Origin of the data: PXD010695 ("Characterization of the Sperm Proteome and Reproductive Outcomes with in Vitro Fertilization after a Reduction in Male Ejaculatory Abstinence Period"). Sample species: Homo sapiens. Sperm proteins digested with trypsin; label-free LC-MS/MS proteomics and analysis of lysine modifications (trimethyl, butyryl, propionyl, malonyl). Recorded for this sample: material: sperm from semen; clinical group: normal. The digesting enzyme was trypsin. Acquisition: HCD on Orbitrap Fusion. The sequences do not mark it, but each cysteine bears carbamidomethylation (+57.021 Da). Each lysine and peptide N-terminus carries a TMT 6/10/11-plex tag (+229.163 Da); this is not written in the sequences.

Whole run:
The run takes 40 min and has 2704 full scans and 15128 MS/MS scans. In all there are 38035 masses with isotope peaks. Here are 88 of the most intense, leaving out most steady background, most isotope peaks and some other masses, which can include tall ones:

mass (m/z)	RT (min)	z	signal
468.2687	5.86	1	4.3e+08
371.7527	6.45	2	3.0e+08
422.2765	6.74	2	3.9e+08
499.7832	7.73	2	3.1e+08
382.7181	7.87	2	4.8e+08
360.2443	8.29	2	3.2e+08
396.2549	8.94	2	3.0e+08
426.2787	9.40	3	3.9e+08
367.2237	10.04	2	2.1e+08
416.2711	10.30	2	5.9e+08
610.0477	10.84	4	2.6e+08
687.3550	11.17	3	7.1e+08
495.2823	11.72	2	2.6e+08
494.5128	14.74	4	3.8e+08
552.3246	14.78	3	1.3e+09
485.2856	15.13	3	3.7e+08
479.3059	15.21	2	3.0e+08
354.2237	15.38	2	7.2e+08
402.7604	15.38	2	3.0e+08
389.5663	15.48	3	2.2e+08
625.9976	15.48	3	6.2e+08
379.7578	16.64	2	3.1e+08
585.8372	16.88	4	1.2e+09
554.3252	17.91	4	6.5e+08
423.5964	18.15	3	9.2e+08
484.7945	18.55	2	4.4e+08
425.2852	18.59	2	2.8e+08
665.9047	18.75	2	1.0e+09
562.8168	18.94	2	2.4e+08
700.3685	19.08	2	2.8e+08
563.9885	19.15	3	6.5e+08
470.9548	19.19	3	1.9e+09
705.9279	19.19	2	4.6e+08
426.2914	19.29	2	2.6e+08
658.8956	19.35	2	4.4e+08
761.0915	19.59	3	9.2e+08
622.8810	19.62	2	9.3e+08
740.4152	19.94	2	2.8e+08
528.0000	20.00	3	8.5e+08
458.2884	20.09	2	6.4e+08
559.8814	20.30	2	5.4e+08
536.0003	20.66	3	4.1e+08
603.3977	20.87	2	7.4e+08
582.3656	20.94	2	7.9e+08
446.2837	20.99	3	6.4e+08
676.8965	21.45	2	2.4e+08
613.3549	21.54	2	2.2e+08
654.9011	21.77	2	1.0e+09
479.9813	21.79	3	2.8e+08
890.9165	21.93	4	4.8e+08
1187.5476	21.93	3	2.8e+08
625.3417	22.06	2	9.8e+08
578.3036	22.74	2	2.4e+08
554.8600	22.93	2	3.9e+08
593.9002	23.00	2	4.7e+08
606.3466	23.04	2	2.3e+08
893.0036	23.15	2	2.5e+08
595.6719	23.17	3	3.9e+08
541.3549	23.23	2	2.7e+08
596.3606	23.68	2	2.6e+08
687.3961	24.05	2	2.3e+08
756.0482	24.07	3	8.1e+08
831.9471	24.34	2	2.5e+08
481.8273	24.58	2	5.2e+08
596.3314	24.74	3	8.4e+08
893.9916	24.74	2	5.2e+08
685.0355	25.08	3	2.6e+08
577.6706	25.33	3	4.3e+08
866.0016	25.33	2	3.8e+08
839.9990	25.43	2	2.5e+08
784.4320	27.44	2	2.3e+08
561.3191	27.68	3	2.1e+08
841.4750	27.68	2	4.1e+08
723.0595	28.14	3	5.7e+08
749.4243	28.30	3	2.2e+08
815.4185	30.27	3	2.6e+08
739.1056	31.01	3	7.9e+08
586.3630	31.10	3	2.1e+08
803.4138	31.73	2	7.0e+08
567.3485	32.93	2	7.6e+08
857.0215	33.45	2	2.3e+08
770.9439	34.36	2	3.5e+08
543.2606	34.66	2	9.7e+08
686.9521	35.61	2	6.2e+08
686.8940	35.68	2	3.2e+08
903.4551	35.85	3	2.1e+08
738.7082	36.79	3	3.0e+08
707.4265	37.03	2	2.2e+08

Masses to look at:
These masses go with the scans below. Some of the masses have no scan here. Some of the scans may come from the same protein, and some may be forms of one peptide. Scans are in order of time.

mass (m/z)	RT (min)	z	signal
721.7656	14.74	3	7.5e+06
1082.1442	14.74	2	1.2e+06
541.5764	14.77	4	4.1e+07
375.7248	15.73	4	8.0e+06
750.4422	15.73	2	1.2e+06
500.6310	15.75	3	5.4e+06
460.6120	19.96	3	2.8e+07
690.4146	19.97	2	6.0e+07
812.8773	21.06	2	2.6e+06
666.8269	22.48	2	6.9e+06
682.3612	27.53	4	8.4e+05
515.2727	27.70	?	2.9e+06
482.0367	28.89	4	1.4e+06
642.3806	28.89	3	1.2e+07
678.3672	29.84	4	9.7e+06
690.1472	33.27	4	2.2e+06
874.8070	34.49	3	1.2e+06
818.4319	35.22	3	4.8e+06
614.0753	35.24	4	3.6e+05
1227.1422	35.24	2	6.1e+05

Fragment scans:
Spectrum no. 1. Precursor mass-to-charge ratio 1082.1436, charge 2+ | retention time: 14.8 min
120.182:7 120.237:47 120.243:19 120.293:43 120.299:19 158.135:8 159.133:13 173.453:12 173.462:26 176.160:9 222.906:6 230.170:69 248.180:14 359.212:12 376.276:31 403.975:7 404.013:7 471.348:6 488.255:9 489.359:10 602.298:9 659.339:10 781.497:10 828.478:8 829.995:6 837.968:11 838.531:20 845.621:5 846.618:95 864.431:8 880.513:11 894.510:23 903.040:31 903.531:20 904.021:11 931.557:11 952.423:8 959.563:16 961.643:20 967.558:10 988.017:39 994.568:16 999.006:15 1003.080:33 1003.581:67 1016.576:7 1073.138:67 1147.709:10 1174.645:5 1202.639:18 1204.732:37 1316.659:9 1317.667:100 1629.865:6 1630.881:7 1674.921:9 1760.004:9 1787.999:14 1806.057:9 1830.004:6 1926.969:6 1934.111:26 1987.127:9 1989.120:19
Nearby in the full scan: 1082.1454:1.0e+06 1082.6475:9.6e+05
Peptide matches: {"EENKGGEDKLK": "confident, 99%"}
Assignments: b8 at 1317.67; y3 at 846.62; intact tag at 230.17; parent-H2O(2+) at 1073.14; y7 at 1204.73; y1 at 376.28; y10(2+) at 903.04; b10(2+) at 894.51; y4 at 961.64; b7 at 1202.64; b4 at 959.56; b10 at 1788.00; b1 at 359.21; b9(2+) at 837.97; a4 at 931.56; y2 at 489.36; y8(2+) at 781.50; b8(2+) at 659.34; y6 at 1147.71; b2 at 488.26; b3 at 602.30; b9 at 1674.92; b5 at 1016.58; y2-H2O at 471.35; a7 at 1174.65

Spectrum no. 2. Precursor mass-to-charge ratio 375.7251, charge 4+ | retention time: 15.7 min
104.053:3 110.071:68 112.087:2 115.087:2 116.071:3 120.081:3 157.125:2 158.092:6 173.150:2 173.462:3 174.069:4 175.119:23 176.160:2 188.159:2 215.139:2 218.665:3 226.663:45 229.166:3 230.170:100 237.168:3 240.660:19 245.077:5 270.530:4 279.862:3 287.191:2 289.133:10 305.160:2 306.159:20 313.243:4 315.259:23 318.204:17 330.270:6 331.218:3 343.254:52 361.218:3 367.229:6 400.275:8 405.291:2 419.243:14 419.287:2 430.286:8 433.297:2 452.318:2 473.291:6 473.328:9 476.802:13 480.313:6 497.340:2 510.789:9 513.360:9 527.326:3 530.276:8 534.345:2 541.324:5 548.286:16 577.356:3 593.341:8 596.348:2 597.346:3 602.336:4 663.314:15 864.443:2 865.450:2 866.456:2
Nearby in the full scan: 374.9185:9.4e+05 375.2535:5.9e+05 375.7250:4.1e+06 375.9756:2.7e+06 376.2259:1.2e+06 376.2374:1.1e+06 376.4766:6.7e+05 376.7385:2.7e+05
Peptide matches: {"IHKDEIMR": "confident, 99%"}
Assignments: intact tag at 230.17; H immonium at 110.07; b1 at 343.25; y1 at 175.12; a1 at 315.26; y2 at 306.16; b2(2+) at 240.66; b4(3+) at 318.20; y4 at 548.29; y5 at 663.31; y3 at 419.24; b4(2+) at 476.80; y2-NH3 at 289.13; y6(2+) at 510.79; y4-H2O at 530.28; int KD at 473.29; b2 at 480.31; y1-NH3 at 158.09; b5(2+) at 541.32; int DE at 245.08; int KDE at 602.34; M immonium at 104.05; b3(3+) at 279.86; b5(3+) at 361.22; b3(2+) at 419.29; R-NH3 immonium at 112.09; a2 at 452.32

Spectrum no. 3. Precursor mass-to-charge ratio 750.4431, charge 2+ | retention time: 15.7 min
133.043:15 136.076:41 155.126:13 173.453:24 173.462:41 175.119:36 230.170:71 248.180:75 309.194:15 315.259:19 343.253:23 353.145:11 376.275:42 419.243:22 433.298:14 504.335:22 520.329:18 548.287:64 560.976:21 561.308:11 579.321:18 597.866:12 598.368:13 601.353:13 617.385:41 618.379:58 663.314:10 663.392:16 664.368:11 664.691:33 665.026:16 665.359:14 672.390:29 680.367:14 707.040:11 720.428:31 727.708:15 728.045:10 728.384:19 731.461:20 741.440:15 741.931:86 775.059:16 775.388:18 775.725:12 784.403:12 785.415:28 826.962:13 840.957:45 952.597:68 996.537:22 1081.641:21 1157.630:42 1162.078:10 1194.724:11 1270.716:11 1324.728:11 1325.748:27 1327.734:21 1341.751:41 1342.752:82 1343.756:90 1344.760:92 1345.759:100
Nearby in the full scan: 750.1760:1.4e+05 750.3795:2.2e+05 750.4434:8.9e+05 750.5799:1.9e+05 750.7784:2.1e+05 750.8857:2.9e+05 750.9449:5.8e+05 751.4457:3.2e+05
The same neutral mass as scan 2, at another charge and at about the same time. Recurring here: that scan's b1, y1, y3, y4 and y5.
Peptide matches: {"IHKDEIMR": "confident, 99%"}
Assignments: parent-NH3(2+) at 741.93; intact tag at 230.17; b4 at 952.60; y4 at 548.29; y7 at 1157.63; y1 at 175.12; b1 at 343.25; y3 at 419.24; b5 at 1081.64; a1 at 315.26; y7(2+) at 579.32; b7(2+) at 663.39; parent-H2O(2+) at 741.44; b6(2+) iso1 at 598.37; b6(2+) at 597.87; b6 at 1194.72; y5 at 663.31

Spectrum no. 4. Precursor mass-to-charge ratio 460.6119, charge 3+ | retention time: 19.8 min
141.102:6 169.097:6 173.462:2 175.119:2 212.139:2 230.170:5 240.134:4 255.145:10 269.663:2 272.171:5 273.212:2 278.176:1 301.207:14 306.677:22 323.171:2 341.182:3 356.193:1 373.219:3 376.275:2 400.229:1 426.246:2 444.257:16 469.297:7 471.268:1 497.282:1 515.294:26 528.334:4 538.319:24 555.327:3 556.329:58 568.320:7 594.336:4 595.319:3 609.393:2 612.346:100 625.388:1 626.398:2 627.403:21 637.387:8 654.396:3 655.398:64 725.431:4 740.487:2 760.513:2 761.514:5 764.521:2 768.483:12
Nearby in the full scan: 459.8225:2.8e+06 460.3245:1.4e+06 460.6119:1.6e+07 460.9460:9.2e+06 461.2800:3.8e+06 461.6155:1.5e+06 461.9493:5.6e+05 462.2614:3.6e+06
Peptide matches: {"APASVLPAATPR": "confident, 99%"}
Assignments: y6 at 612.35; b5 at 655.40; b4 at 556.33; y5 at 515.29; b4-H2O at 538.32; y6(2+) at 306.68; a5 at 627.40; y4 at 444.26; b1 at 301.21; b6 at 768.48; y2-NH3 at 255.15; b5-H2O at 637.39; b3 at 469.30; int PA at 169.10; int PA-CO at 141.10; intact tag at 230.17; y2 at 272.17; y6-H2O at 594.34; a4 at 528.33; y7 at 725.43; int PAA at 240.13; int PAAT at 341.18; y6-NH3 at 595.32; y3 at 373.22; a1 at 273.21; y4-H2O at 426.25; y1 at 175.12; a6 at 740.49; y3-NH3 at 356.19; y5-H2O at 497.28

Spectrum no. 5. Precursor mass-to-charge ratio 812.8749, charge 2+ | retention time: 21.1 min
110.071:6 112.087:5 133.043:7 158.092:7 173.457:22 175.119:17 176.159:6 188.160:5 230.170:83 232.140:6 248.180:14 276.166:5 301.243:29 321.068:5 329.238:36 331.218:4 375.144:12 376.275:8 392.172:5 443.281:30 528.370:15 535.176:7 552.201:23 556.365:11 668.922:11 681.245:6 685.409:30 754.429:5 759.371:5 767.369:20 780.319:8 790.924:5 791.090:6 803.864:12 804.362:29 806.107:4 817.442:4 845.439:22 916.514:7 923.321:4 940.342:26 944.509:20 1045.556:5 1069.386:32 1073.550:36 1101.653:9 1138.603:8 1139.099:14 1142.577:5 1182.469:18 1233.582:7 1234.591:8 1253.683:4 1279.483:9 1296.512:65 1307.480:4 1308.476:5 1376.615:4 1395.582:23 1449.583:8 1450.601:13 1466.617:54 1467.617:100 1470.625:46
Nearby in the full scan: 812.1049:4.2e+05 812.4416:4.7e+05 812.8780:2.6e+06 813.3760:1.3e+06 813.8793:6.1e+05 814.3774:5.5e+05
Peptide matches: {"VNIECVECCGR": "confident, 99%"}
Assignments: intact tag at 230.17; y10 at 1296.51; b1 at 329.24; b7 at 1073.55; y8 at 1069.39; b4 at 685.41; b2 at 443.28; parent-NH3(2+) at 804.36; a1 at 301.24; y7 at 940.34; y4 at 552.20; b5 at 845.44; b6 at 944.51; y9 at 1182.47; y1 at 175.12; a3 at 528.37; y3-NH3 at 375.14; parent-H2O(2+) at 803.86; b3 at 556.37; y10-NH3 at 1279.48; y6 at 780.32; b8 iso1 at 1234.59; y4-NH3 at 535.18; a6 at 916.51; b8 at 1233.58; C(cam) immonium at 133.04; y1-NH3 at 158.09; y5 at 681.25; y2 at 232.14; a7 at 1045.56; int CC at 321.07; y3 at 392.17; R-NH3 immonium at 112.09; y7-NH3 at 923.32; a5 at 817.44

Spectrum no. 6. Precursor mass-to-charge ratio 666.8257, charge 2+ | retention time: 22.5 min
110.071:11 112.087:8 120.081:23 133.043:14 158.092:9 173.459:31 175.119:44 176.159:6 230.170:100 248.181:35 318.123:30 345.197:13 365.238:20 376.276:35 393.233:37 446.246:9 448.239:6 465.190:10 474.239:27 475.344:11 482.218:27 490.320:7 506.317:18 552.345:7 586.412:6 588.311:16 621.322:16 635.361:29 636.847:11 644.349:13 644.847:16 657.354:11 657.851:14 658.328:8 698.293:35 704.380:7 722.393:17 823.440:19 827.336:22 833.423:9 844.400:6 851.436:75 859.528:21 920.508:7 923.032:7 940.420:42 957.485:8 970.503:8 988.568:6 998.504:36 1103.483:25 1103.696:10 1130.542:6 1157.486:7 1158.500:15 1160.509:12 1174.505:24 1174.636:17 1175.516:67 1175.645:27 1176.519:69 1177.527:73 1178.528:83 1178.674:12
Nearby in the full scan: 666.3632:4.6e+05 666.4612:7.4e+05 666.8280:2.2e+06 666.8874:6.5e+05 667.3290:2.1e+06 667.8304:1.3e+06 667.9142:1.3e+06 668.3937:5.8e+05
Peptide matches: {"YIESEFCR": "confident, 99%"}
Assignments: intact tag at 230.17; b5 at 851.44; y1 at 175.12; y7 at 940.42; b1 at 393.23; b6 at 998.50; y5 at 698.29; y2-NH3 at 318.12; b3 at 635.36; y3 at 482.22; F immonium at 120.08; y6 at 827.34; a1 at 365.24; a5 at 823.44; b2 at 506.32; b4 at 722.39; C(cam) immonium at 133.04; y3-NH3 at 465.19; y1-NH3 at 158.09; b5-H2O at 833.42; a6 at 970.50; R-NH3 immonium at 112.09; b4-H2O at 704.38

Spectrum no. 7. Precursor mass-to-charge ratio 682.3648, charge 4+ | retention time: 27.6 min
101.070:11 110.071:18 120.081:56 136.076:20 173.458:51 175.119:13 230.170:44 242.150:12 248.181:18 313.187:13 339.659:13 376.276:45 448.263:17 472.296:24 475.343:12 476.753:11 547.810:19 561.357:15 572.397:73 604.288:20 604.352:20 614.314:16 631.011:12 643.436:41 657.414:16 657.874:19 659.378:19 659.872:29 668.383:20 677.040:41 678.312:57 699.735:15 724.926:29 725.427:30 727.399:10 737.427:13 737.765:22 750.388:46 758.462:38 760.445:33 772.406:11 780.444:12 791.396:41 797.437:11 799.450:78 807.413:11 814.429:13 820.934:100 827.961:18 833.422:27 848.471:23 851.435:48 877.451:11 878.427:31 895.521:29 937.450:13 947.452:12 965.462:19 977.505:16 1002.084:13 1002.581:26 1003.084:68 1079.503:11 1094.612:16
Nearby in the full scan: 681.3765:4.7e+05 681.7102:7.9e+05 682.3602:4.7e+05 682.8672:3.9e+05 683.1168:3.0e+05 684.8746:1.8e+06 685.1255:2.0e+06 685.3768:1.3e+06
Peptide matches: {"M(+15.99)WDLSSNQAIQIAQHDAPVK": "confident, 99%"}
Assignments: y3 at 572.40; b3 at 678.31; y1 at 376.28; intact tag at 230.17; b4 at 791.40; y4 at 643.44; y5 at 758.46; y12(2+) at 760.45; b5 at 878.43; y11(2+) iso1 at 725.43; y11(2+) at 724.93; y10-NH3(2+) at 659.87; y6 at 895.52; y10(2+) at 668.38; y9(2+) at 604.35; y10-H2O(2+) at 659.38; y8(2+) at 547.81; b6 at 965.46; H immonium at 110.07; y6(2+) at 448.26; b3-CH4SO at 614.31; y8 at 1094.61; b5-CH4SO at 814.43; int QAI at 313.19; y2 at 475.34; b6-H2O at 947.45; Q immonium at 101.07; b7 at 1079.50; b4-CH4SO at 727.40

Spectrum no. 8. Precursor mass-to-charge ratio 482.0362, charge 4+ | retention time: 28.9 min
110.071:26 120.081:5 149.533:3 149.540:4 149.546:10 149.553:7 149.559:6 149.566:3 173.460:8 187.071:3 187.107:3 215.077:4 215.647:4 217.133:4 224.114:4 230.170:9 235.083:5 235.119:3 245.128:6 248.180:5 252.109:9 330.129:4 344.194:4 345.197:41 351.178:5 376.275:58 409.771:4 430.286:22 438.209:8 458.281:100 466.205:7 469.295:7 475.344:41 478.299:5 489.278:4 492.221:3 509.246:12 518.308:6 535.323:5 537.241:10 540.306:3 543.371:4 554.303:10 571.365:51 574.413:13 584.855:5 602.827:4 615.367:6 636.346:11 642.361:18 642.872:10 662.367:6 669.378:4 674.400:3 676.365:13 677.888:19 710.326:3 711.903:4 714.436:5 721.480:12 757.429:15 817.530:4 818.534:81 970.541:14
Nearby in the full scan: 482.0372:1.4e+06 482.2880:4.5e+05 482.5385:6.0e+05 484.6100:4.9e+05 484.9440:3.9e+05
Peptide matches: {"DILADVNHPFVVK": "confident, 99%"}
Assignments: b2 at 458.28; y5 at 818.53; y1 at 376.28; b3 at 571.37; b1 at 345.20; y2 at 475.34; H immonium at 110.07; a2 at 430.29; y10(2+) at 677.89; b5 at 757.43; b7 at 970.54; y3 at 574.41; b10(2+) at 676.37; y4 at 721.48; b8(2+) at 554.30; int NH at 252.11; intact tag at 230.17; int DVNH at 466.21; int PF at 245.13; y8(2+) at 584.86; y6(2+) at 478.30; F immonium at 120.08; y7(2+) at 535.32; int VNH at 351.18; a3 at 543.37; int NH-CO at 224.11; int PFV at 344.19; y10-NH3(2+) at 669.38; y5(2+) at 409.77; int PF-CO at 217.13; b9(2+) at 602.83; int HP at 235.12; int AD at 187.07

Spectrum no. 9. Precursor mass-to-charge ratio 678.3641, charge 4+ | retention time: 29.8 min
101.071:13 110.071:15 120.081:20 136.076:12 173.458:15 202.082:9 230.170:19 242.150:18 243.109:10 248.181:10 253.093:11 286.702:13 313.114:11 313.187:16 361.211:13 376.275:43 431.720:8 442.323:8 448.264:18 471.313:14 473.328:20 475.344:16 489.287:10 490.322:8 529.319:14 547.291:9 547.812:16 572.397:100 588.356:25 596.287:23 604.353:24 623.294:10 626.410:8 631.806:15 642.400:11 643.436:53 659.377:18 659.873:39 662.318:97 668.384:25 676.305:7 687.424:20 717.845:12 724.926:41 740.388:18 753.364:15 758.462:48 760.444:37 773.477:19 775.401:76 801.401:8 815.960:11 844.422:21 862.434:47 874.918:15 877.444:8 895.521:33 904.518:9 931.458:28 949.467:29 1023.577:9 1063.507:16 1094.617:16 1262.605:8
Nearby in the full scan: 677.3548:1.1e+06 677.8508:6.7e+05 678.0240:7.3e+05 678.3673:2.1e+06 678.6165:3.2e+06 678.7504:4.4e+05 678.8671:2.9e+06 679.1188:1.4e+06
Relative to scan 7, the neutral mass is about 16.00 Da lighter. Shared peaks include that scan's y6, y6(2+), y8, y8(2+), y9(2+), y10(2+), y11(2+) and y12(2+). Shifted by that mass: scan 7's b3 to 662.32, b4 to 775.40, b5 to 862.43, b6 to 949.47, b7 to 1063.51.
Peptide matches: {"MWDLSSNQAIQIAQHDAPVK": "confident, 99%"}
Assignments: y3 at 572.40; b3 at 662.32; b4 at 775.40; y4 at 643.44; y5 at 758.46; b5 at 862.43; y1 at 376.28; y11(2+) at 724.93; y10-NH3(2+) at 659.87; y12(2+) at 760.44; y6 at 895.52; b6 at 949.47; b6-H2O at 931.46; y10(2+) at 668.38; y9(2+) at 604.35; b5-H2O at 844.42; intact tag at 230.17; y6(2+) at 448.26; y10-H2O(2+) at 659.38; int IQ at 242.15; y8(2+) at 547.81; b7 at 1063.51; int QAI at 313.19; y2 at 475.34; y8 at 1094.62; H immonium at 110.07; Q immonium at 101.07; y3(2+) at 286.70; b1 at 361.21; y13-NH3(2+) at 815.96; int HD at 253.09; int NQ at 243.11; y7 at 1023.58; int SN at 202.08; b2 at 547.29; b9 at 1262.61; y4-NH3 at 626.41

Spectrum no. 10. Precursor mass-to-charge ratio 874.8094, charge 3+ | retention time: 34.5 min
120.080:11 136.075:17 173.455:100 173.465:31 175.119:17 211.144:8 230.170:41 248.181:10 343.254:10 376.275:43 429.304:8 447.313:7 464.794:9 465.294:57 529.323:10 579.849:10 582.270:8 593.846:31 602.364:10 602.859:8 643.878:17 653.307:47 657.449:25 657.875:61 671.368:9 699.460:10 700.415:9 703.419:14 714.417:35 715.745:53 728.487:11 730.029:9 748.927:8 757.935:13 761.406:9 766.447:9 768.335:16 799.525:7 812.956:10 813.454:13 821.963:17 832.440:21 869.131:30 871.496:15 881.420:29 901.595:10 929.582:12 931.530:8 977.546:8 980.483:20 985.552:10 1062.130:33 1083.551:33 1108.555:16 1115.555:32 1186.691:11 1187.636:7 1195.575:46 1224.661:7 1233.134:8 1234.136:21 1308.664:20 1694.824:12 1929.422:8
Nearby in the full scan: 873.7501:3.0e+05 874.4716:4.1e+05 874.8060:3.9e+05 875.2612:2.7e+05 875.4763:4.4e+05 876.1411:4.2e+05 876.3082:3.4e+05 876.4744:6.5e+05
Peptide matches: {"KNLDQEQLSQVLDAMFER": "probable, 90%"}
Assignments: b7(2+) at 657.88; b4(2+) at 465.29; y5 at 653.31; y10 at 1195.58; intact tag at 230.17; b8(2+) at 714.42; b6(2+) at 593.85; parent-NH3(3+) at 869.13; y7 at 881.42; y8 at 980.48; y11 at 1308.66; b10(2+) at 821.96; y1 at 175.12; y6 at 768.34; y9 at 1108.56; b11(2+) at 871.50; b10-NH3(2+) at 813.45; b9(2+) at 757.94; b4 at 929.58; F immonium at 120.08; b6 at 1186.69; b5(2+) at 529.32; b10-H2O(2+) at 812.96; b13(2+) at 985.55; b9-H2O(2+) at 748.93; y4 at 582.27

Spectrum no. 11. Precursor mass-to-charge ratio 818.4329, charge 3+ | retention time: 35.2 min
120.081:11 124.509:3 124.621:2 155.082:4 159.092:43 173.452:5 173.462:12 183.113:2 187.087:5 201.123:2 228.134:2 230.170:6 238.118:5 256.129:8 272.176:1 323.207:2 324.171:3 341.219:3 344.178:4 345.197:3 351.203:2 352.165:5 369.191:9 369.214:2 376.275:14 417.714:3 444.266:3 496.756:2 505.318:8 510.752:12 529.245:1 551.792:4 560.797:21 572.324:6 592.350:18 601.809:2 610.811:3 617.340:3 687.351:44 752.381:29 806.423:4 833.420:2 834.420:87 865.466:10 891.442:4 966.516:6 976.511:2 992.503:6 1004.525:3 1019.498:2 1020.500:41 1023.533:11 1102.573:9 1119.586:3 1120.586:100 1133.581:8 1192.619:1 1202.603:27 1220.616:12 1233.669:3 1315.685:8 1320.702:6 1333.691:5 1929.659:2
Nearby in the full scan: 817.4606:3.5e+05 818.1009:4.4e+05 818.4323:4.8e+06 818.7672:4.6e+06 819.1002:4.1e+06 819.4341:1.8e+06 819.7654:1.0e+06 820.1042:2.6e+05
Peptide matches: {"DVQDFWISLPGTLCSEK": "confident, 99%"}
Assignments: y8 at 1120.59; b5 at 834.42; b4 at 687.35; W immonium at 159.09; b6 at 1020.50; y4 at 752.38; b8-H2O at 1202.60; y8(2+) at 560.80; y3 at 592.35; y1 at 376.28; b8 at 1220.62; y7 at 1023.53; F immonium at 120.08; y5 at 865.47; y8-H2O at 1102.57; b7 at 1133.58; int PGT at 256.13; y2 at 505.32; b9-H2O at 1315.69; intact tag at 230.17; a6 at 992.50; b3 at 572.32; y6 at 966.52; y10 at 1320.70; int PGT-H2O at 238.12; b9 at 1333.69; a5 at 806.42; y8-H2O(2+) at 551.79; int PG at 155.08; y9 at 1233.67; b2 at 444.27; y9(2+) at 617.34; b1 at 345.20; int IS-H2O at 183.11; int IS at 201.12; int VQ at 228.13; int LPGT at 369.21; a8 at 1192.62; int PGTLC at 529.25

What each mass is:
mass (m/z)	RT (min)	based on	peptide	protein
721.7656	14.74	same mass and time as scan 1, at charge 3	EENKGGEDKLK	YWHAE
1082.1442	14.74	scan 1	EENKGGEDKLK	YWHAE
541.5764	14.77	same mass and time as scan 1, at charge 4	EENKGGEDKLK	YWHAE
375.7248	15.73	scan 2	IHKDEIMR	DRC3
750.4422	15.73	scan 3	IHKDEIMR	DRC3
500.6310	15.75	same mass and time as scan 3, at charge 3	IHKDEIMR	DRC3
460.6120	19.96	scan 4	APASVLPAATPR	PRKAR2A
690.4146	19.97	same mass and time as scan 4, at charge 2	APASVLPAATPR	PRKAR2A
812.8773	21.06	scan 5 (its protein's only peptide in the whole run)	VNIECVECCGR	TGFBRAP1 (rests on one peptide)
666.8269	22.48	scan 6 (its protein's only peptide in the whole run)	YIESEFCR	FAM228B (rests on one peptide)
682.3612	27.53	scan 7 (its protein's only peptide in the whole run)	M(+15.99)WDLSSNQAIQIAQHDAPVK	RAE1 (rests on one peptide)
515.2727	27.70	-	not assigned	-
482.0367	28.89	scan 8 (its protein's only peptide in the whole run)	DILADVNHPFVVK	RPS6KA1 (rests on one peptide)
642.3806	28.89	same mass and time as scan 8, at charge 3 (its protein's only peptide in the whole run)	DILADVNHPFVVK	RPS6KA1 (rests on one peptide)
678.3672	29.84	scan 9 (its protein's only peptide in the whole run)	MWDLSSNQAIQIAQHDAPVK	RAE1 (rests on one peptide)
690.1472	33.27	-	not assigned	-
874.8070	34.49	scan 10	KNLDQEQLSQVLDAMFER	PRKAR2A
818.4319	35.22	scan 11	DVQDFWISLPGTLCSEK	GPC1
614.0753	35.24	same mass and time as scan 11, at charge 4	DVQDFWISLPGTLCSEK	GPC1
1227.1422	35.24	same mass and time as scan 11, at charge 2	DVQDFWISLPGTLCSEK	GPC1

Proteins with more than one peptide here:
- Scans 4 and 10: 2 peptides of cAMP-dependent protein kinase type II-alpha regulatory subunit (PRKAR2A, P13861). These scans cover residues 45-56 and 141-158 of its 404 residues.